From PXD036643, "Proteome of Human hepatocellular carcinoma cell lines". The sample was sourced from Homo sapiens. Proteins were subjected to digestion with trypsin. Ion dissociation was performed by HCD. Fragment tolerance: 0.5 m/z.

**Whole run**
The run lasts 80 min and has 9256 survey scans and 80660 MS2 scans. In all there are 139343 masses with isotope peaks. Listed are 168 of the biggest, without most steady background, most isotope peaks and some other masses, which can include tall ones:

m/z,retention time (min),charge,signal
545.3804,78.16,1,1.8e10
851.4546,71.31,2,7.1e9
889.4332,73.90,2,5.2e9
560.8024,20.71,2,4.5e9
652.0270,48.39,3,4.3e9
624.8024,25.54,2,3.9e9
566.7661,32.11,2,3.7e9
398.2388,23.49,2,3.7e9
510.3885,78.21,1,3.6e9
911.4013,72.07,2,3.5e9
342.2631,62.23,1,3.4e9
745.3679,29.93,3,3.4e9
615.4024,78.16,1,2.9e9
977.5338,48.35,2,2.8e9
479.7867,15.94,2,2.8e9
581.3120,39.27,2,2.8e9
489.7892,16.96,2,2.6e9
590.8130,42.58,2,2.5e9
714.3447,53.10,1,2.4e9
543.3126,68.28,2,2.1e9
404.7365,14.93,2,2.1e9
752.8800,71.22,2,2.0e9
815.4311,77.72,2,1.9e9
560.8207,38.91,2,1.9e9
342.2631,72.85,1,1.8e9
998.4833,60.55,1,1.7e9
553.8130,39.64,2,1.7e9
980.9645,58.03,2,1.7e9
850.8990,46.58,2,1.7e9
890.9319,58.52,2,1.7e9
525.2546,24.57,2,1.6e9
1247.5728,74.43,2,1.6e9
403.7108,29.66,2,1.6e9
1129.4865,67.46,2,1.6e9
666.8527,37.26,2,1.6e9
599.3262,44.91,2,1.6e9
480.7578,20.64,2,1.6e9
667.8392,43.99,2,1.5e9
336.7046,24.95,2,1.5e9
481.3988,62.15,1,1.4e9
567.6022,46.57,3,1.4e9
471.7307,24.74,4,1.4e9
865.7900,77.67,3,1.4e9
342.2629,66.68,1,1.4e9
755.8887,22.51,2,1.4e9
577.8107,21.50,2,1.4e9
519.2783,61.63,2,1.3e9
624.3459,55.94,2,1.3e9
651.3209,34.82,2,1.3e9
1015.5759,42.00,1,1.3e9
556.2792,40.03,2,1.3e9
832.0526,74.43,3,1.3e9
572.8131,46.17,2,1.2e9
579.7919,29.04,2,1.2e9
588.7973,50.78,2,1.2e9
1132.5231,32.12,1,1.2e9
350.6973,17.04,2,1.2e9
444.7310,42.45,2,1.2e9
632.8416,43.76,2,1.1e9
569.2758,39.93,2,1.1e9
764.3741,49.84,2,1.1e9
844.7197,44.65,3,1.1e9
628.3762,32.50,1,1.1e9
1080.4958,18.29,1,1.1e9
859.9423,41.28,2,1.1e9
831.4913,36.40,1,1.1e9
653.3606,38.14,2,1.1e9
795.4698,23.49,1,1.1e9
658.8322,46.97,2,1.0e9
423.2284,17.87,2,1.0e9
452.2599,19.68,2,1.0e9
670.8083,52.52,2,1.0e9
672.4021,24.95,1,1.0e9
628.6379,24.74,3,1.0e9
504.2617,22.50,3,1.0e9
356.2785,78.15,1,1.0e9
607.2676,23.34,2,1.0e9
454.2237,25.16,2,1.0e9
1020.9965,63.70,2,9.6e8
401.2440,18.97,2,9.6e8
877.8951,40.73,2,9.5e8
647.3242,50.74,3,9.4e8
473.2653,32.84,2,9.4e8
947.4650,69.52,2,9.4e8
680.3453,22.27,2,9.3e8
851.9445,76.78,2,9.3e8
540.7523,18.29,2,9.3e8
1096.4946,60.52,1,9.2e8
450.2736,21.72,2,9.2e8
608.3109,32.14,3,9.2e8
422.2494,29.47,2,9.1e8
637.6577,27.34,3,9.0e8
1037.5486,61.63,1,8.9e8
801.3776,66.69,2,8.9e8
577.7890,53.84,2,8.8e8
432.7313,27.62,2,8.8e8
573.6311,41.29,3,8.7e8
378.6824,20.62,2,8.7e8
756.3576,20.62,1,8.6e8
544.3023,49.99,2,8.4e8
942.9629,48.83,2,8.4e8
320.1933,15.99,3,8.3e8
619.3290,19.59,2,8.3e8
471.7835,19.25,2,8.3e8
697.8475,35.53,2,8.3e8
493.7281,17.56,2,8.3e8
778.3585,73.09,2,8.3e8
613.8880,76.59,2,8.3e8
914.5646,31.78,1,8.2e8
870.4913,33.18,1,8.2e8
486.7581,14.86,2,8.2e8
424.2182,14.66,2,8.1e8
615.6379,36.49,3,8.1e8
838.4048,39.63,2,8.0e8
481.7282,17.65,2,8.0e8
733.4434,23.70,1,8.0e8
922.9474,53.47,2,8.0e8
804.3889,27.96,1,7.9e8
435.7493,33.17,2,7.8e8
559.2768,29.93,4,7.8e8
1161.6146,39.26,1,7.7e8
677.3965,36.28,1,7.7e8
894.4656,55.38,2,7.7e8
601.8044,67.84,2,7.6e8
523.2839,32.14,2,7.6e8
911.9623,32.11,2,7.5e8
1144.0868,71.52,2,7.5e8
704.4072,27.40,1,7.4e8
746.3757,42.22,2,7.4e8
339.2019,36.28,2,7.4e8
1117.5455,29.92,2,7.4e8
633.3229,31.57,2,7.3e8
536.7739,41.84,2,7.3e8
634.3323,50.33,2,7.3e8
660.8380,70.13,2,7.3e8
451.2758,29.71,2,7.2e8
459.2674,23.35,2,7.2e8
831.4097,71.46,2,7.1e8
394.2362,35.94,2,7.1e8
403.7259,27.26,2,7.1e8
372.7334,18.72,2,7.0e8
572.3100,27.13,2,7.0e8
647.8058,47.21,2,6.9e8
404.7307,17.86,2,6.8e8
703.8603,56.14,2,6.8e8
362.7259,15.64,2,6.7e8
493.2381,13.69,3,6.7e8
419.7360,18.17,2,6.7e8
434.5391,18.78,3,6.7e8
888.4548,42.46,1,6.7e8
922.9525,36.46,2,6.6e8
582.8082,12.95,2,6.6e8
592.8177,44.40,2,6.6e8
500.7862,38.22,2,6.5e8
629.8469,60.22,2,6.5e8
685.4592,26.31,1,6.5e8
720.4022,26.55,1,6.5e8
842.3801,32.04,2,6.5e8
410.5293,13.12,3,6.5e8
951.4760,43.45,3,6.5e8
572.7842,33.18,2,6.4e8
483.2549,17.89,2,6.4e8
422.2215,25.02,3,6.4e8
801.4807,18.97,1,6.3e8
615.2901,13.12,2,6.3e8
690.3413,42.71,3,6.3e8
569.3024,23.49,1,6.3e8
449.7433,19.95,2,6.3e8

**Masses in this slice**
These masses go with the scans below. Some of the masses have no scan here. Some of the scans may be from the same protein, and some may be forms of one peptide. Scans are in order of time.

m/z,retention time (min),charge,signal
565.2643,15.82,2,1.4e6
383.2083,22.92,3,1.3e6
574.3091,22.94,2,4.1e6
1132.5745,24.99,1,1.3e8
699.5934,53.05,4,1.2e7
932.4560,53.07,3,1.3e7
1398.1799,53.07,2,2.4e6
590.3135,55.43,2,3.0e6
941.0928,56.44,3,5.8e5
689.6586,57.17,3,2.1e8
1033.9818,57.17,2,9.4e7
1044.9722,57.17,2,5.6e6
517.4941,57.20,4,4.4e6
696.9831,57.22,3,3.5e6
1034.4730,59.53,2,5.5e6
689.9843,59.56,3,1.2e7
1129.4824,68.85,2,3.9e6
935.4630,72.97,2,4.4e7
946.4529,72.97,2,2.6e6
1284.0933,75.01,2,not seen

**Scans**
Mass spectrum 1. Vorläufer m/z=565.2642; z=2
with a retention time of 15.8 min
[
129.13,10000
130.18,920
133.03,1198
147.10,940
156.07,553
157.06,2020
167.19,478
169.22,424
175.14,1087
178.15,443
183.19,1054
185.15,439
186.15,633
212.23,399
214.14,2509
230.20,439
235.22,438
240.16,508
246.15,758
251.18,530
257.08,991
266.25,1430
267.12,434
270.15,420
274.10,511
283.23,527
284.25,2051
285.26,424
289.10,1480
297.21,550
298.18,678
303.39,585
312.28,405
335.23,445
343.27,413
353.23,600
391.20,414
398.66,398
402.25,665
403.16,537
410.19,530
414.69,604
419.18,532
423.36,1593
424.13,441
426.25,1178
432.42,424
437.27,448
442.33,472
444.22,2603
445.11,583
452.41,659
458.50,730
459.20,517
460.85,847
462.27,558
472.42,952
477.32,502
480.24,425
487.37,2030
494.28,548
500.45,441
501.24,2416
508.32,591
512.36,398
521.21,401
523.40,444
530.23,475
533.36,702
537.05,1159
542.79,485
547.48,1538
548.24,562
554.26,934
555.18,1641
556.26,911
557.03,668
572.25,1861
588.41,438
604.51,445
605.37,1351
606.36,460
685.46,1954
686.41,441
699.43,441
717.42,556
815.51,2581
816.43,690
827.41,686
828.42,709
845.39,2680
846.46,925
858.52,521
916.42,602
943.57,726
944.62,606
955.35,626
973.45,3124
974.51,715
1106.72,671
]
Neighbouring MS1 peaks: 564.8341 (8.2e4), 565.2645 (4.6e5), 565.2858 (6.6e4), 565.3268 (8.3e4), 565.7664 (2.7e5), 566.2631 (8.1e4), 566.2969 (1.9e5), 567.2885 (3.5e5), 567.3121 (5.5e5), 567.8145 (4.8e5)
Marked peaks: [(129.13, "a2"), (147.10, "y1"), (157.06, "b2"), (186.15, "a3"), (214.14, "b3"), (257.08, "a4"), (266.25, "y2-H2O"), (284.25, "y2"), (423.36, "y6²⁺"), (426.25, "y3-H2O"), (444.22, "y3"), (487.37, "y8²⁺"), (537.05, "y9²⁺"), (554.26, "y4-H2O"), (555.18, "y4-NH3"), (572.25, "y4"), (685.46, "y5"), (827.41, "y6-H2O"), (845.39, "y6"), (916.42, "y7"), (973.45, "y8"), (974.51, "y8 iso1")]
Interpretation: GVGAC[Carbamidomethyl]IQC[Carbamidomethyl]HK
Match confidence: 99%
From: Bromodomain-containing protein 1 (BRD1, O95696)

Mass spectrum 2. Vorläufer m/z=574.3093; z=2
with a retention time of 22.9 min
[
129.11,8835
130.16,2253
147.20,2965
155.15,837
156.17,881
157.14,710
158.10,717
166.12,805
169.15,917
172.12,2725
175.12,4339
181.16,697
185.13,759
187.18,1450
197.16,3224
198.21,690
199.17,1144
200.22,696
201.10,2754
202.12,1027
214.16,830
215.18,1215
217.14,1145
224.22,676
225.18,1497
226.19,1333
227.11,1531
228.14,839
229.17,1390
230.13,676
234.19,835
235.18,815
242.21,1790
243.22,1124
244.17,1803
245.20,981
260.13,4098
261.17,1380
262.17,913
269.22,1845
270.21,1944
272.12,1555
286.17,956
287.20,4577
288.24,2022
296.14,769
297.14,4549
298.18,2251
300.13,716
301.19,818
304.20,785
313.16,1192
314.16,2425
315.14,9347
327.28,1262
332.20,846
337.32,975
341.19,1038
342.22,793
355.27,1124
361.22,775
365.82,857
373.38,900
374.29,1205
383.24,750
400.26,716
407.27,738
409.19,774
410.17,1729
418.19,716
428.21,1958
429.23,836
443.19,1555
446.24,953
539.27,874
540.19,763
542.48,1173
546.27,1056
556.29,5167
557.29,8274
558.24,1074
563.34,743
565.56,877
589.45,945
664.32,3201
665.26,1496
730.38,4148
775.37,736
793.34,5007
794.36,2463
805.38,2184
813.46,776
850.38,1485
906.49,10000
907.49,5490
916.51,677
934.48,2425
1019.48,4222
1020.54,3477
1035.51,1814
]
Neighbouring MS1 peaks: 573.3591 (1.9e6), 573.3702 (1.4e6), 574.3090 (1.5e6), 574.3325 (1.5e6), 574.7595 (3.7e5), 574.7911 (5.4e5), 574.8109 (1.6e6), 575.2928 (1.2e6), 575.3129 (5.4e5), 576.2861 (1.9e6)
Marked peaks: [(158.10, "y1-NH3"), (175.12, "y1"), (214.16, "a2"), (224.22, "b2-H2O"), (225.18, "b2-NH3"), (242.21, "b2"), (286.17, "y2-H2O"), (304.20, "y2"), (327.28, "a3"), (337.32, "b3-H2O"), (355.27, "b3"), (418.19, "y3-NH3"), (546.27, "y4-NH3"), (563.34, "y4"), (565.56, "prec-H2O²⁺"), (664.32, "y5"), (665.26, "y5 iso1"), (775.37, "y6-H2O"), (793.34, "y6"), (794.36, "y6 iso1"), (906.49, "y7"), (907.49, "y7 iso1"), (1019.48, "y8"), (1020.54, "y8 iso1")]
Interpretation: KLIETQMER
Match confidence: 90%

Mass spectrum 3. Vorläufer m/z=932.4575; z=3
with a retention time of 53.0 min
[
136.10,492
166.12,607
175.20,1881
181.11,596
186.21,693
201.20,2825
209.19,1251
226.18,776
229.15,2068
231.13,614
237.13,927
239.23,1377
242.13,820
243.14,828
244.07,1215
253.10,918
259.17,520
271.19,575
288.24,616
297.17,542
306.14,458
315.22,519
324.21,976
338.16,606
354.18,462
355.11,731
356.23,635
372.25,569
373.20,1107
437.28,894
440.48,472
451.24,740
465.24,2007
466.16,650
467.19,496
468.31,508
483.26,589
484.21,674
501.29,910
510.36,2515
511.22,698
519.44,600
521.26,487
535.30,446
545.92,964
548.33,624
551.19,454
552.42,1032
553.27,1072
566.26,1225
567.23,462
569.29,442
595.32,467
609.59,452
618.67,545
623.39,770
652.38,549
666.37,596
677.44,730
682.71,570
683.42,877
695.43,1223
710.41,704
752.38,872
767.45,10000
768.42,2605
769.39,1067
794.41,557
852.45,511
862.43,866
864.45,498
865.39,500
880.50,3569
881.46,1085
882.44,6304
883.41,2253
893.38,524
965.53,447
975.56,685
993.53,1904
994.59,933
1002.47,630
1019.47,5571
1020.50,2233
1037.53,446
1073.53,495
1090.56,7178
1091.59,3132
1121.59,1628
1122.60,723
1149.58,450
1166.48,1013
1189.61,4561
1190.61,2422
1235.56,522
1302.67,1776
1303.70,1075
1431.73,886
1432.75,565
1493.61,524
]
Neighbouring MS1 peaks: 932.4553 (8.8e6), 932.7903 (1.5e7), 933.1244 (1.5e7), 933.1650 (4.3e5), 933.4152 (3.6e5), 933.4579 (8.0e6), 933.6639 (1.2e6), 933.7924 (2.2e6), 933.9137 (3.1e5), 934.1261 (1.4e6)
Marked peaks: [(136.10, "Imm-Y"), (175.20, "y1"), (201.20, "a2"), (226.18, "y3²⁺"), (229.15, "b2"), (271.19, "y2-NH3"), (288.24, "y2"), (437.28, "a4"), (451.24, "y3"), (465.24, "b4"), (466.16, "b4 iso1"), (510.36, "y9²⁺"), (535.30, "y4-NH3"), (545.92, "y10²⁺"), (548.33, "b5-H2O"), (552.42, "y4"), (566.26, "b5"), (567.23, "b5 iso1"), (623.39, "y5"), (695.43, "b6"), (710.41, "y6"), (752.38, "b7"), (767.45, "y7"), (768.42, "y7 iso1"), (852.45, "a8"), (862.43, "b8-H2O"), (864.45, "y8-H2O"), (865.39, "y8-NH3"), (880.50, "b8"), (881.46, "b8 iso1"), (882.44, "y8"), (883.41, "y8 iso1"), (965.53, "a9"), (975.56, "b9-H2O"), (993.53, "b9"), (994.59, "b9 iso1"), (1002.47, "y9-NH3"), (1019.47, "y9"), (1020.50, "y9 iso1"), (1073.53, "y10-NH3"), (1090.56, "y10"), (1091.59, "y10 iso1"), (1121.59, "b10"), (1166.48, "y21²⁺"), (1189.61, "y11"), (1190.61, "y11 iso1"), (1235.56, "b11"), (1302.67, "y12"), (1303.70, "y12 iso1"), (1431.73, "y13"), (1432.75, "y13 iso1"), (1493.61, "b13")]
Interpretation: DLVHTEGQLQNEEIVAHDGSATYLR
Match confidence: 99%
From: Intraflagellar transport protein 25 homolog (IFT25, Q9Y547)

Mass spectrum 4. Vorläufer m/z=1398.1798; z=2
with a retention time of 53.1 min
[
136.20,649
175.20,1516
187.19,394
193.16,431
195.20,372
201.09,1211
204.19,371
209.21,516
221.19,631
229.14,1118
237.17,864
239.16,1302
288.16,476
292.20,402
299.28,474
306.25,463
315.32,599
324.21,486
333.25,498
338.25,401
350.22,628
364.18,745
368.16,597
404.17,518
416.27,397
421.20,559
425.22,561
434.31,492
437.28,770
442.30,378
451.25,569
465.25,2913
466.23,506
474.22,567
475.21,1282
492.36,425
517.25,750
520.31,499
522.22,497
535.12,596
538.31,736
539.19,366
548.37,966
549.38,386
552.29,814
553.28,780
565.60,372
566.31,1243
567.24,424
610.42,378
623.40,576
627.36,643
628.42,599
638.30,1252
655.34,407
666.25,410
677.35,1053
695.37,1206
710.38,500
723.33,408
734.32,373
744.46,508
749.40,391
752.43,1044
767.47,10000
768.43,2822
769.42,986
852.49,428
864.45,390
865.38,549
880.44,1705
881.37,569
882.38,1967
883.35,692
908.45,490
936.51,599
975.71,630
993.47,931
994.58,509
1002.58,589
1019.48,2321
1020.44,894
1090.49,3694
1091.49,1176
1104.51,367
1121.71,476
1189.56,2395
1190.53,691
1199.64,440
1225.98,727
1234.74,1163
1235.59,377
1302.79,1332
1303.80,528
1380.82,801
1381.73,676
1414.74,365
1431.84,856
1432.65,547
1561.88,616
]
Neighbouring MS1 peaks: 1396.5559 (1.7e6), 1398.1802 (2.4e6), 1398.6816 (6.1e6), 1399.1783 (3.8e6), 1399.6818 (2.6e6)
Same neutral mass as scan 3, in a different charge state and at about the same time. Shared peaks include scan 3's y6, y7, y8, y9, y10, y11, y12 and y13.
Marked peaks: [(136.20, "Imm-Y"), (175.20, "y1"), (201.09, "a2"), (229.14, "b2"), (288.16, "y2"), (434.31, "y3-NH3"), (437.28, "a4"), (451.25, "y3"), (465.25, "b4"), (466.23, "b4 iso1"), (538.31, "a5"), (548.37, "b5-H2O"), (549.38, "b5-H2O iso1"), (552.29, "y4"), (566.31, "b5"), (567.24, "b5 iso1"), (623.40, "y5"), (677.35, "b6-H2O"), (695.37, "b6"), (710.38, "y6"), (734.32, "b7-H2O"), (749.40, "y7-H2O"), (752.43, "b7"), (767.47, "y7"), (768.43, "y7 iso1"), (852.49, "a8"), (864.45, "y8-H2O"), (865.38, "y8-NH3"), (880.44, "b8"), (881.37, "b8 iso1"), (882.38, "y8"), (883.35, "y8 iso1"), (993.47, "b9"), (994.58, "b9 iso1"), (1002.58, "y9-NH3"), (1019.48, "y9"), (1020.44, "y9 iso1"), (1090.49, "y10"), (1091.49, "y10 iso1"), (1104.51, "b10-NH3"), (1121.71, "b10"), (1189.56, "y11"), (1190.53, "y11 iso1"), (1234.74, "y22²⁺"), (1235.59, "b11"), (1302.79, "y12"), (1303.80, "y12 iso1"), (1414.74, "y13-NH3"), (1431.84, "y13"), (1432.65, "y13 iso1")]
Interpretation: DLVHTEGQLQNEEIVAHDGSATYLR
Match confidence: 99%
From: Intraflagellar transport protein 25 homolog (IFT25, Q9Y547)

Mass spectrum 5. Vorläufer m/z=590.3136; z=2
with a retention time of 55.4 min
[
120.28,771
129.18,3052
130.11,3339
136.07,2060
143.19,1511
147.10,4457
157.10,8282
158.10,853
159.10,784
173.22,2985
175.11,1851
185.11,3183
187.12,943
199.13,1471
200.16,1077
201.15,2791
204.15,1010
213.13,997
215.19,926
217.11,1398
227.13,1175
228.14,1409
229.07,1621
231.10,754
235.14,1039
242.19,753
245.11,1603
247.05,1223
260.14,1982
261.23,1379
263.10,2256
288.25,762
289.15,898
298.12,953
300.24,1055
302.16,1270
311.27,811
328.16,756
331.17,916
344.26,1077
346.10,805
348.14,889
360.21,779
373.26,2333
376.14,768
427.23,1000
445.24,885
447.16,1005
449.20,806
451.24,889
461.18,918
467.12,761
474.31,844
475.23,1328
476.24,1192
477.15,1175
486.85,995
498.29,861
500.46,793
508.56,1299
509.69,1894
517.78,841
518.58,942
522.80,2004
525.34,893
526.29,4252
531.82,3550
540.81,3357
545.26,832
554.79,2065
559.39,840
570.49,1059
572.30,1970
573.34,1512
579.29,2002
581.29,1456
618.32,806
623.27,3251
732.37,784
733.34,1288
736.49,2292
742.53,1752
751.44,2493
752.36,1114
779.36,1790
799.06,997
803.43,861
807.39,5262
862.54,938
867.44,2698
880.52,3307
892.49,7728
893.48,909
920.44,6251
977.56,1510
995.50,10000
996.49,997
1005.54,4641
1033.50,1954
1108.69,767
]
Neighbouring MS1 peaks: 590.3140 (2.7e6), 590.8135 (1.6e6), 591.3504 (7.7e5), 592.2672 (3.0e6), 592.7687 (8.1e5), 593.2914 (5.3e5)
Marked peaks: [(129.18, "y1-H2O"), (130.11, "y1-NH3"), (147.10, "y1"), (157.10, "a2"), (185.11, "b2"), (242.19, "y2-H2O"), (260.14, "y2"), (300.24, "b3"), (373.26, "y3"), (451.24, "b4"), (498.29, "y9²⁺"), (554.79, "y10²⁺"), (581.29, "prec-H2O²⁺"), (623.27, "b6"), (807.39, "b8"), (880.52, "y8"), (920.44, "b9"), (995.50, "y9"), (996.49, "y9 iso1"), (1033.50, "b10"), (1108.69, "y10")]
Interpretation: ALDEGDIALLK plus a sodium ion in place of a proton (+21.982 Da), site not determined
Match confidence: 90%
From: 26S proteasome regulatory subunit 7 (PSMC2, P35998)

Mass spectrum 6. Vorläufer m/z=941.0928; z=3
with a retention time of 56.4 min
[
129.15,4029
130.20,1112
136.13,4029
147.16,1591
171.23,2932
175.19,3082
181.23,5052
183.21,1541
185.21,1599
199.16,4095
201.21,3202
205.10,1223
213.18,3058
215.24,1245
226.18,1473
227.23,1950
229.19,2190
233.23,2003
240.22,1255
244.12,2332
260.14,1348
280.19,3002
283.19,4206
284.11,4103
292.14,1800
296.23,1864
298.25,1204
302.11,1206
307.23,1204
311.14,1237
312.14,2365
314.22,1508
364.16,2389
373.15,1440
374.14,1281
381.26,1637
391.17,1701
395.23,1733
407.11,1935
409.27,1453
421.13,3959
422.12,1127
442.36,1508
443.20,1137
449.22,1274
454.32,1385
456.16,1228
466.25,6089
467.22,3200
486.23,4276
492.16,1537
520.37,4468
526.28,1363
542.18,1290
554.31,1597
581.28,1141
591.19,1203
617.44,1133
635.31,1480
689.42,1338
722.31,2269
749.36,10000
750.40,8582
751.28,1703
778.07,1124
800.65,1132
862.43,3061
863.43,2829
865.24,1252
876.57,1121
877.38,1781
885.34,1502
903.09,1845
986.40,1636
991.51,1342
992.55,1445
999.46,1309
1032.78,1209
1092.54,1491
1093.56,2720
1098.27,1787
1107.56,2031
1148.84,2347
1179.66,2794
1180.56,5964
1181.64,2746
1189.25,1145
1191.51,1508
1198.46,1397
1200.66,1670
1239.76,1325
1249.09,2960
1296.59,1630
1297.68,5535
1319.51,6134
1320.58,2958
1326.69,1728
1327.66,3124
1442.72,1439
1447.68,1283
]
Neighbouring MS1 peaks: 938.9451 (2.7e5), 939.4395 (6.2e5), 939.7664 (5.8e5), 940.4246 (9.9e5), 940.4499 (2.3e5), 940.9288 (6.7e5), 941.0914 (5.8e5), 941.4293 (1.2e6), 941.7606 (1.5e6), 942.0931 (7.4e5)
Marked peaks: -
Interpretation: no reliable match

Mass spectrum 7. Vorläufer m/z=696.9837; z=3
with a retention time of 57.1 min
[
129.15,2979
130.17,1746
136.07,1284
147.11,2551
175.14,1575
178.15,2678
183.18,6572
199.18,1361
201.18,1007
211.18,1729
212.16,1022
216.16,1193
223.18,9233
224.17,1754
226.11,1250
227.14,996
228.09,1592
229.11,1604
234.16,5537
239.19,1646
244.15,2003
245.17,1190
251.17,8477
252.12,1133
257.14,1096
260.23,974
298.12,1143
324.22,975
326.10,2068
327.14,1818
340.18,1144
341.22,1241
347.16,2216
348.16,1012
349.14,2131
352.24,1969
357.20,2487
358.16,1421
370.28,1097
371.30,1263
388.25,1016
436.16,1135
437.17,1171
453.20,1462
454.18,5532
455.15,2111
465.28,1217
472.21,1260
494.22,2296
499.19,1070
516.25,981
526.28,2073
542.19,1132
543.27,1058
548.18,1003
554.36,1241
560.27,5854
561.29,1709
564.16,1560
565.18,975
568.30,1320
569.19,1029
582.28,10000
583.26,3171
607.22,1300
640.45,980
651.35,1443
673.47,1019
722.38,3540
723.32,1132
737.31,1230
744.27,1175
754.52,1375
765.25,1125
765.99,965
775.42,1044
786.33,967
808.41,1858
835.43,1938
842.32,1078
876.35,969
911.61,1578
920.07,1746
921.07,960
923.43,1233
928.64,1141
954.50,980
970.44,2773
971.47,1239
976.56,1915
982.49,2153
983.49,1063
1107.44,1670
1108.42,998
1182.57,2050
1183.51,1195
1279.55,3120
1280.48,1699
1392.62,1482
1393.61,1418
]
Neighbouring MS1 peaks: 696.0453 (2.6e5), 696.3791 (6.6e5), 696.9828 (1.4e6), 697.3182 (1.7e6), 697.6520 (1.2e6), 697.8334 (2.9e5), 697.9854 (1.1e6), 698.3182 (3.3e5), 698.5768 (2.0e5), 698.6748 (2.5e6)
Marked peaks: [(129.15, "y1-H2O"), (147.11, "y1"), (183.18, "b3²⁺"), (216.16, "y2-H2O"), (223.18, "a2"), (234.16, "y2"), (251.17, "b2"), (347.16, "b3-H2O"), (371.30, "y3"), (494.22, "b4"), (554.36, "y9²⁺"), (560.27, "b9²⁺"), (582.28, "y5"), (583.26, "y5 iso1"), (640.45, "b10²⁺"), (722.38, "b6"), (723.32, "b6 iso1"), (754.52, "b12²⁺"), (835.43, "b7"), (928.64, "b15²⁺"), (970.44, "y8"), (971.47, "y8 iso1"), (976.56, "y16²⁺"), (982.49, "b8"), (983.49, "b8 iso1"), (1107.44, "y9"), (1108.42, "y9 iso1"), (1279.55, "b10"), (1280.48, "b10 iso1"), (1392.62, "b11"), (1393.61, "b11 iso1")]
Interpretation: HLNEIDLFHC[Carbamidomethyl]IDPNDSK + a sodium ion in place of a proton (+21.982 Da) (site open)
Match confidence: 90%
From: Prostaglandin E synthase 3 (PTGES3, Q15185)

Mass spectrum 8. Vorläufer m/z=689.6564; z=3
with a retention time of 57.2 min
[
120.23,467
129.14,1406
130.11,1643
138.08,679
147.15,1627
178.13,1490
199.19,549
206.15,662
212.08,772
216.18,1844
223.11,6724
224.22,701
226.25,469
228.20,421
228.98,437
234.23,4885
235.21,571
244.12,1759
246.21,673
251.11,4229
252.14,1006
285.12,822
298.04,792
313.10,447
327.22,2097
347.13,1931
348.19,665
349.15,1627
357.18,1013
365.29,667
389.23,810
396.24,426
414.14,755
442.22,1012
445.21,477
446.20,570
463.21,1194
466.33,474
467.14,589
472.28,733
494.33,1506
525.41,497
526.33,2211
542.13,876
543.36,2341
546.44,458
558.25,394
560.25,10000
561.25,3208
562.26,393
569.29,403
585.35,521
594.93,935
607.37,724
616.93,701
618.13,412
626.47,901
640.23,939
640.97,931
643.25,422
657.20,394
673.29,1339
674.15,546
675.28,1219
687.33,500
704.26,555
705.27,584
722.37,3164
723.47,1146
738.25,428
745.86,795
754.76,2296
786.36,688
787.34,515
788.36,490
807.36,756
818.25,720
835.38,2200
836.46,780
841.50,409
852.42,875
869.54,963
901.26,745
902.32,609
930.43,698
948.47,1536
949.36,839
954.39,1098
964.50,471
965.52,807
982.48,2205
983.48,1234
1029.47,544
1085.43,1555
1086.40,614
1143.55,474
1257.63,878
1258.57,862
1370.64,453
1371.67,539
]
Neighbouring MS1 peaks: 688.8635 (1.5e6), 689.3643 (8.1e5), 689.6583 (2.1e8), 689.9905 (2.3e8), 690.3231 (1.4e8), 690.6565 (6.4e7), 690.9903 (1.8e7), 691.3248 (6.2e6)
Compared with scan 7, the neutral mass is about 21.98 Da lighter. The peaks in common include that scan's b4, b6, b7, b8, b10²⁺, b12²⁺, y1 and y2. Moved by the same mass, divided by the ion's charge: that scan's y3 to 349.15, y5 to 560.25, y8 to 948.47, y9 to 1085.43, y9²⁺ to 543.36.
Marked peaks: [(129.14, "y1-H2O"), (130.11, "y1-NH3"), (147.15, "y1"), (216.18, "y2-H2O"), (223.11, "a2"), (234.23, "y2"), (251.11, "b2"), (347.13, "b3-H2O"), (349.15, "y3"), (365.29, "b3"), (445.21, "y4-H2O"), (446.20, "y4-NH3"), (463.21, "y4"), (494.33, "b4"), (543.36, "y9²⁺"), (560.25, "y5"), (561.25, "y5 iso1"), (607.37, "b5"), (616.93, "y10²⁺"), (640.23, "b10²⁺"), (673.29, "y11²⁺"), (675.28, "y6"), (705.27, "b6-NH3"), (722.37, "b6"), (723.47, "b6 iso1"), (754.76, "b12²⁺"), (835.38, "b7"), (836.46, "b7 iso1"), (930.43, "y8-H2O"), (948.47, "y8"), (949.36, "y8 iso1"), (964.50, "b8-H2O"), (965.52, "y16²⁺"), (982.48, "b8"), (983.48, "b8 iso1"), (1085.43, "y9"), (1086.40, "y9 iso1")]
Interpretation: HLNEIDLFHC[Carbamidomethyl]IDPNDSK
Match confidence: 99%
From: Prostaglandin E synthase 3 (PTGES3, Q15185)

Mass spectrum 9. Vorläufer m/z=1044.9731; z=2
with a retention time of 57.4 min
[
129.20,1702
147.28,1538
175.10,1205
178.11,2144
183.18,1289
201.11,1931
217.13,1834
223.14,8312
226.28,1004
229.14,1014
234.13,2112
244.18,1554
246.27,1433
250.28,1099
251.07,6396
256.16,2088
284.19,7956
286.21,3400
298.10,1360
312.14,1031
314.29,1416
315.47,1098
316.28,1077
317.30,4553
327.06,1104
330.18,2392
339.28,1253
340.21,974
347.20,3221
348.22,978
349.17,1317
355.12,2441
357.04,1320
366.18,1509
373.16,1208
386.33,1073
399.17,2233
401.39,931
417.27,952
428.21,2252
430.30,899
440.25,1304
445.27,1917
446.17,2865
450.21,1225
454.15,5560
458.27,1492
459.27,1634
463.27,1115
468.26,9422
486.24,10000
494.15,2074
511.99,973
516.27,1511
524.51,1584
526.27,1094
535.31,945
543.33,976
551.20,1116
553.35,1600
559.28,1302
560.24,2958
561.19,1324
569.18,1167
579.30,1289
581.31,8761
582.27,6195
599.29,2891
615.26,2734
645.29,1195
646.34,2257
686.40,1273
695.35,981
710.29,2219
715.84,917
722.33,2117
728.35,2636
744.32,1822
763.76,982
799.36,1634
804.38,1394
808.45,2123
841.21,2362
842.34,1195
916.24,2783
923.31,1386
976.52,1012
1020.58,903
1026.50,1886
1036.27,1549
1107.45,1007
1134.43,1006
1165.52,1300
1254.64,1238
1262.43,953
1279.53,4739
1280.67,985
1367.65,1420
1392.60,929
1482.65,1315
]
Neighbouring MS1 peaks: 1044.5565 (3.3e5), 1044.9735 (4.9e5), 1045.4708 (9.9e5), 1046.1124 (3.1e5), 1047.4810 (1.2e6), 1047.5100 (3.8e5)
The same neutral mass as scan 7, in a different charge state and at about the same time. A modification may sit on another residue here, which would move the fragments between the two sites. The peaks in common include that scan's b2, b4, b6, b10, b11, y2, y9 and y16²⁺.
Marked peaks: [(223.14, "a2"), (234.13, "y2"), (251.07, "b2"), (347.20, "b3-H2O"), (349.17, "y3"), (446.17, "y4-NH3"), (463.27, "y4"), (494.15, "b4"), (560.24, "y5"), (561.19, "y5 iso1"), (579.30, "a5"), (722.33, "b6"), (976.52, "y16²⁺"), (1107.45, "y9"), (1254.64, "y10"), (1262.43, "b10-NH3"), (1279.53, "b10"), (1280.67, "b10 iso1"), (1367.65, "y11"), (1392.60, "b11"), (1482.65, "y12")]
Interpretation: HLNEIDLFHC[Carbamidomethyl]IDPNDSK, carrying a sodium ion in place of a proton (+21.982 Da) at an undetermined site
Match confidence: 90%
From: Prostaglandin E synthase 3 (PTGES3, Q15185)

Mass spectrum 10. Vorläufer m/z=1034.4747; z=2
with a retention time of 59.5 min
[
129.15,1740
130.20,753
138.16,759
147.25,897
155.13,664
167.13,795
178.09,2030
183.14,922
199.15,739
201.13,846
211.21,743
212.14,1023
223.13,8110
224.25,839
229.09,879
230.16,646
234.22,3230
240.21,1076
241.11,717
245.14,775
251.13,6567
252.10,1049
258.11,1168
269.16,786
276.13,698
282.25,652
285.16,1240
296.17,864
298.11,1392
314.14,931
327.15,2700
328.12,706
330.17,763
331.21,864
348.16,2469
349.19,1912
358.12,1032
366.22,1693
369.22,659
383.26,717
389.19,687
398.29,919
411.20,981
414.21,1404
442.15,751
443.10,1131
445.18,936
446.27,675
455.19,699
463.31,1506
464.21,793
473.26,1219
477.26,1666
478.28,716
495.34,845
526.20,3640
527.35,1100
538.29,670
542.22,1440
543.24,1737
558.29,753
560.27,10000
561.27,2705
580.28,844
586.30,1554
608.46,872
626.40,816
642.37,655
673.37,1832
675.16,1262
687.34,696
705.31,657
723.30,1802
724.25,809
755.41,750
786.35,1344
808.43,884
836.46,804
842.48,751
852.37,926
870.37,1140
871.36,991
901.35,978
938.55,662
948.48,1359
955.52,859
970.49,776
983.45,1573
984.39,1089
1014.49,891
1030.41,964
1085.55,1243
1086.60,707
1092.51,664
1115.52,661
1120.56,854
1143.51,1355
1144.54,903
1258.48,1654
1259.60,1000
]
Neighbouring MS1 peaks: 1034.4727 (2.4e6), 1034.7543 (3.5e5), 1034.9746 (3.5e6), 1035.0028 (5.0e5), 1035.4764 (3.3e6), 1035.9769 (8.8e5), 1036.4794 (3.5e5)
Relative to scan 8, this peptide measures about 0.99 Da heavier. Shared peaks include that scan's y1, y2, y4, y5, y6, y8, y9 and y11²⁺.
Marked peaks: [(129.15, "y1-H2O"), (147.25, "y1"), (223.13, "a2"), (234.22, "y2"), (251.13, "b2"), (331.21, "y3-H2O"), (348.16, "b3-H2O"), (349.19, "y3 or b3-NH3"), (366.22, "b3"), (445.18, "y4-H2O"), (463.31, "y4"), (477.26, "b4-H2O"), (495.34, "b4"), (542.22, "y5-H2O"), (543.24, "y5-NH3 or y9²⁺"), (560.27, "y5"), (561.27, "y5 iso1"), (580.28, "a5"), (608.46, "b5"), (673.37, "y11²⁺"), (675.16, "y6"), (705.31, "b6-H2O"), (723.30, "b6"), (724.25, "b6 iso1"), (808.43, "a7"), (836.46, "b7"), (948.48, "y8"), (955.52, "a8"), (983.45, "b8"), (984.39, "b8 iso1"), (1085.55, "y9"), (1086.60, "y9 iso1"), (1092.51, "a9"), (1120.56, "b9")]
Interpretation: HLN[Deamidated]EIDLFHC[Carbamidomethyl]IDPNDSK
Match confidence: 99%
From: Prostaglandin E synthase 3 (PTGES3, Q15185)

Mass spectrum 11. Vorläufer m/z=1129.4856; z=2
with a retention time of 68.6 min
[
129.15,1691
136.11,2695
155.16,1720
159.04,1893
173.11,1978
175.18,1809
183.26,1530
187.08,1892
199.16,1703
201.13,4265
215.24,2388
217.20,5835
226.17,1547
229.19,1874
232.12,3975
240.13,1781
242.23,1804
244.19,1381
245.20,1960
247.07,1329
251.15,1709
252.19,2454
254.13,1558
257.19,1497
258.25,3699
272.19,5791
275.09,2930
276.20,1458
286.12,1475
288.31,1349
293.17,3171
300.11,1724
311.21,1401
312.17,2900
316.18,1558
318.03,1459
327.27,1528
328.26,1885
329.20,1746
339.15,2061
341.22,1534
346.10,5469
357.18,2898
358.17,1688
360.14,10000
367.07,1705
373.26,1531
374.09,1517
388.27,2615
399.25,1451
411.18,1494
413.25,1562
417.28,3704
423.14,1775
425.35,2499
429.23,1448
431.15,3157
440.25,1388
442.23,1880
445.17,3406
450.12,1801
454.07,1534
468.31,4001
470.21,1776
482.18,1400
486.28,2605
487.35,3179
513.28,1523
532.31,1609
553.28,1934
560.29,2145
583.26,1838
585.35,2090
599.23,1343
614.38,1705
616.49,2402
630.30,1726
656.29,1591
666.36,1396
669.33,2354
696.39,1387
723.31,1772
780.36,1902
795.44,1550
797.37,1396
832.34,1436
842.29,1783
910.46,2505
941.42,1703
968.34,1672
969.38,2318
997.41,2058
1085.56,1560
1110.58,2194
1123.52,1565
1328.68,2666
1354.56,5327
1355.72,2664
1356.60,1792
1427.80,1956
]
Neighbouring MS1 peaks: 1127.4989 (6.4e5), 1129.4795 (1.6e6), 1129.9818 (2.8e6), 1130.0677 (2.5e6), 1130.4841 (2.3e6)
Marked peaks: [(187.08, "y2"), (199.16, "b2-H2O"), (217.20, "b2"), (300.11, "y3"), (328.26, "b3-H2O"), (346.10, "b3"), (399.25, "b4-H2O"), (417.28, "b4"), (468.31, "y5-H2O"), (486.28, "y5"), (585.35, "b6"), (614.38, "a7"), (1085.56, "y12"), (1328.68, "y15")]
Interpretation: SEEAPAGC[Carbamidomethyl]GAEGGGPGSGPFADLAP
Match confidence: 65%
From: Ribonuclease P protein subunit p25 (RPP25, Q9BUL9), if the peptide is right

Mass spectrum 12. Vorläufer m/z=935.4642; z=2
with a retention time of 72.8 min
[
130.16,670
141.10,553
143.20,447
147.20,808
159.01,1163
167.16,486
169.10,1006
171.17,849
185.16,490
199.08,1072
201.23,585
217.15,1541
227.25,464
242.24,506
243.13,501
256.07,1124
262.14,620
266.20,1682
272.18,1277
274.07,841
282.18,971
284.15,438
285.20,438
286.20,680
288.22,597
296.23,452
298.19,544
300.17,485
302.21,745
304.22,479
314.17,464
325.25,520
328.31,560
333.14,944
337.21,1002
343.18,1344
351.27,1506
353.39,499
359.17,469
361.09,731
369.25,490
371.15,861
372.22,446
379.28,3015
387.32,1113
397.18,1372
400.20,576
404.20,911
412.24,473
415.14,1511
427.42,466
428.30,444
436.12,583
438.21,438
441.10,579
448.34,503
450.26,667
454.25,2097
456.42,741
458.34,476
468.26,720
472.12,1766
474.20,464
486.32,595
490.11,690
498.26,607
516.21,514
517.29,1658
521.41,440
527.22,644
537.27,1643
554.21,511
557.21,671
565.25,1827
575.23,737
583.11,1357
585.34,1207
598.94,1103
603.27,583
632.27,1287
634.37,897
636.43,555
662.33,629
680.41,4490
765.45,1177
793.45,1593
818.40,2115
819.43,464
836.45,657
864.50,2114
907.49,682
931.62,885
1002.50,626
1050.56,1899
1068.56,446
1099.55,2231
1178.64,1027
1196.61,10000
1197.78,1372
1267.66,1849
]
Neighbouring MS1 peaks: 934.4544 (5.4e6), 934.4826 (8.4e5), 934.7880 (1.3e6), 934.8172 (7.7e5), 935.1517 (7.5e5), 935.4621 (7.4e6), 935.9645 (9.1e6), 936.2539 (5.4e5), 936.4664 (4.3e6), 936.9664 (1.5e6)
Marked peaks: [(130.16, "y1-NH3"), (147.20, "y1"), (159.01, "Imm-W"), (199.08, "b2-H2O"), (217.15, "b2"), (262.14, "y2"), (304.22, "a3"), (314.17, "b3-H2O"), (333.14, "y3"), (404.20, "y4"), (415.14, "b4-H2O"), (472.12, "b5-H2O"), (490.11, "b5"), (517.29, "y5"), (575.23, "a6"), (585.34, "b6-H2O"), (598.94, "y11²⁺"), (603.27, "b6"), (632.27, "y6"), (634.37, "y12²⁺"), (818.40, "y7"), (819.43, "y7 iso1"), (931.62, "y8"), (1002.50, "y9"), (1099.55, "y10"), (1178.64, "y11-H2O"), (1196.61, "y11"), (1197.78, "y11 iso1"), (1267.66, "y12")]
Interpretation: ESDTGLAPPALWDLAADK
Match confidence: 99%
From: 26S proteasome regulatory subunit 7 (PSMC2, P35998)

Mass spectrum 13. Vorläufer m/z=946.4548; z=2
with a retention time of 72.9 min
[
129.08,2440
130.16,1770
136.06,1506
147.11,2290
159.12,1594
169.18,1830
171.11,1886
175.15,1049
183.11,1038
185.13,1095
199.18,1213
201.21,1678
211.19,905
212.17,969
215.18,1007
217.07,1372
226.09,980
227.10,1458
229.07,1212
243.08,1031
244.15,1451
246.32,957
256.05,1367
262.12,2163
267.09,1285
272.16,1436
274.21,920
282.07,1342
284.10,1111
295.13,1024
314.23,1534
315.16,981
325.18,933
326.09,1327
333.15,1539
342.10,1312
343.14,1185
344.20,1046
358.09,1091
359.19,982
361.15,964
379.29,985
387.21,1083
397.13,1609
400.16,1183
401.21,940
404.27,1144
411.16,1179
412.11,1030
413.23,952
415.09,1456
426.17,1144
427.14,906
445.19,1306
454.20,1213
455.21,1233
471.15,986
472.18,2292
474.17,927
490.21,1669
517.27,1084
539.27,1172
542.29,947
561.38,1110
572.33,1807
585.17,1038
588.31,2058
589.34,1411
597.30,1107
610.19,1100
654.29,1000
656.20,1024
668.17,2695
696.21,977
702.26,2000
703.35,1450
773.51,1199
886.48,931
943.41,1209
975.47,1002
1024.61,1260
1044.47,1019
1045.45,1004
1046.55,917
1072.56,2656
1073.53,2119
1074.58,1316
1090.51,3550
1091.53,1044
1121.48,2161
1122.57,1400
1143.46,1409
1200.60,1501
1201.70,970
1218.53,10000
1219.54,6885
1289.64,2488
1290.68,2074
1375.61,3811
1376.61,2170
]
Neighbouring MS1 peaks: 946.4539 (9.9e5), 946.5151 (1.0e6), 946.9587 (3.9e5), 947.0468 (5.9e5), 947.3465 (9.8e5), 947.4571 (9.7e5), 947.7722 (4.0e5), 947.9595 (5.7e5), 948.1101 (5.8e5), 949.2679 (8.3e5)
Against scan 12, the neutral mass is about 21.98 Da heavier. Recurring here: that scan's b2, b5, y1, y2, y3, y4 and y5. Moved by the same mass: scan 12's y6 to 654.29, y10 to 1121.48, y11 to 1218.53, y12 to 1289.64.
Marked peaks: [(129.08, "y1-H2O"), (147.11, "y1"), (159.12, "Imm-W"), (217.07, "b2"), (244.15, "y2-H2O"), (262.12, "y2"), (333.15, "y3"), (387.21, "y4-NH3"), (404.27, "y4"), (415.09, "b4-H2O"), (472.18, "b5-H2O"), (490.21, "b5"), (517.27, "y5"), (561.38, "y10²⁺"), (585.17, "b6-H2O"), (654.29, "y6"), (656.20, "b7-H2O"), (1121.48, "y10"), (1122.57, "y10 iso1"), (1200.60, "y11-H2O"), (1201.70, "y11-H2O iso1"), (1218.53, "y11"), (1219.54, "y11 iso1"), (1289.64, "y12"), (1290.68, "y12 iso1"), (1375.61, "b13"), (1376.61, "b13 iso1")]
Interpretation: ESDTGLAPPALWDLAADK with a sodium ion in place of a proton (+21.982 Da) (unlocalised)
Match confidence: 90%
From: 26S proteasome regulatory subunit 7 (PSMC2, P35998)

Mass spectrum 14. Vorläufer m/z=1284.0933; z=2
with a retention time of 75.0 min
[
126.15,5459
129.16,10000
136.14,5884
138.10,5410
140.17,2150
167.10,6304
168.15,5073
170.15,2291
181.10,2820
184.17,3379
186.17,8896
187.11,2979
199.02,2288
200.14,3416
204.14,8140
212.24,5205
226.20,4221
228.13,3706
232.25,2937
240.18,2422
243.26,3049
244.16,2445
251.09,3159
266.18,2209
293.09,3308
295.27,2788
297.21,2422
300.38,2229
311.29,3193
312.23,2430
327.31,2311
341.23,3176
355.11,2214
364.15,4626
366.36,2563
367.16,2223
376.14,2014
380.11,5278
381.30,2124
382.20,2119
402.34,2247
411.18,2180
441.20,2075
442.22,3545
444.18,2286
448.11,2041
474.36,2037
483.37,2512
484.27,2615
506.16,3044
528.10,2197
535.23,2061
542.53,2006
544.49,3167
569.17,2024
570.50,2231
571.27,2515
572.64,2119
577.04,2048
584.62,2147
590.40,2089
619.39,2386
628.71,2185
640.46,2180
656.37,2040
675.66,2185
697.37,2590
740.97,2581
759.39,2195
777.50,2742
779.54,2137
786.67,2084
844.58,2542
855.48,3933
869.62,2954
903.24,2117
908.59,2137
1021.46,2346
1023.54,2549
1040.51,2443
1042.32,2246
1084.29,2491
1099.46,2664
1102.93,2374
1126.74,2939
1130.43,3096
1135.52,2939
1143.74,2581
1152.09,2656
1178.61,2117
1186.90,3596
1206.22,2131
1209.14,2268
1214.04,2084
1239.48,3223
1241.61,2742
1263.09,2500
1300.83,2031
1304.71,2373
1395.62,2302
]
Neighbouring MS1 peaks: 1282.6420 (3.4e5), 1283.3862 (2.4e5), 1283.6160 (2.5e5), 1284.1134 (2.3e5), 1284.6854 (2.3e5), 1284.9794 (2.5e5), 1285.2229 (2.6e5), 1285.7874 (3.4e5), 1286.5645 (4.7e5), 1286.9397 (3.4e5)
Marked peaks: -
Interpretation: no confident match

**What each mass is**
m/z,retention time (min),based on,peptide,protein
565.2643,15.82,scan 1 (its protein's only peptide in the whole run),GVGAC[Carbamidomethyl]IQC[Carbamidomethyl]HK,BRD1 (rests on one peptide)
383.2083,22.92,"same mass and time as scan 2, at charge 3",KLIETQMER,-
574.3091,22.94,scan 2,KLIETQMER,-
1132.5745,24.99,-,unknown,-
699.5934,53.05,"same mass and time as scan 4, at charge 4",DLVHTEGQLQNEEIVAHDGSATYLR,IFT25
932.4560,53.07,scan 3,DLVHTEGQLQNEEIVAHDGSATYLR,IFT25
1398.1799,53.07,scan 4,DLVHTEGQLQNEEIVAHDGSATYLR,IFT25
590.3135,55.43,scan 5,ALDEGDIALLK with a sodium ion in place of a proton (+21.982 Da) (unlocalised),PSMC2
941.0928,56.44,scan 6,unknown,-
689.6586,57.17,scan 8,HLNEIDLFHC[Carbamidomethyl]IDPNDSK,PTGES3
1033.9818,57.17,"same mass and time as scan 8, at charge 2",HLNEIDLFHC[Carbamidomethyl]IDPNDSK,PTGES3
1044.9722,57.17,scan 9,HLNEIDLFHC[Carbamidomethyl]IDPNDSK with a sodium ion in place of a proton (+21.982 Da) (unlocalised),PTGES3
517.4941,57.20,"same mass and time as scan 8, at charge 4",HLNEIDLFHC[Carbamidomethyl]IDPNDSK,PTGES3
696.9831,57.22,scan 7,HLNEIDLFHC[Carbamidomethyl]IDPNDSK + a sodium ion in place of a proton (+21.982 Da) (site open),PTGES3
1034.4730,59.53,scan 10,HLN[Deamidated]EIDLFHC[Carbamidomethyl]IDPNDSK,PTGES3
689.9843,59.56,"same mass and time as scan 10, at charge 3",HLN[Deamidated]EIDLFHC[Carbamidomethyl]IDPNDSK,PTGES3
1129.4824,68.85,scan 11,SEEAPAGC[Carbamidomethyl]GAEGGGPGSGPFADLAP (uncertain),"RPP25, if the peptide is right"
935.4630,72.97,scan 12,ESDTGLAPPALWDLAADK,PSMC2
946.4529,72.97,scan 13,"ESDTGLAPPALWDLAADK plus a sodium ion in place of a proton (+21.982 Da), site not determined",PSMC2
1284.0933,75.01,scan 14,unknown,-

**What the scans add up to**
- Scans 5, 12 and 13: 2 peptides of 26S proteasome regulatory subunit 7 (PSMC2, P35998). These scans cover residues 24-34 and 67-84 of its 433 residues.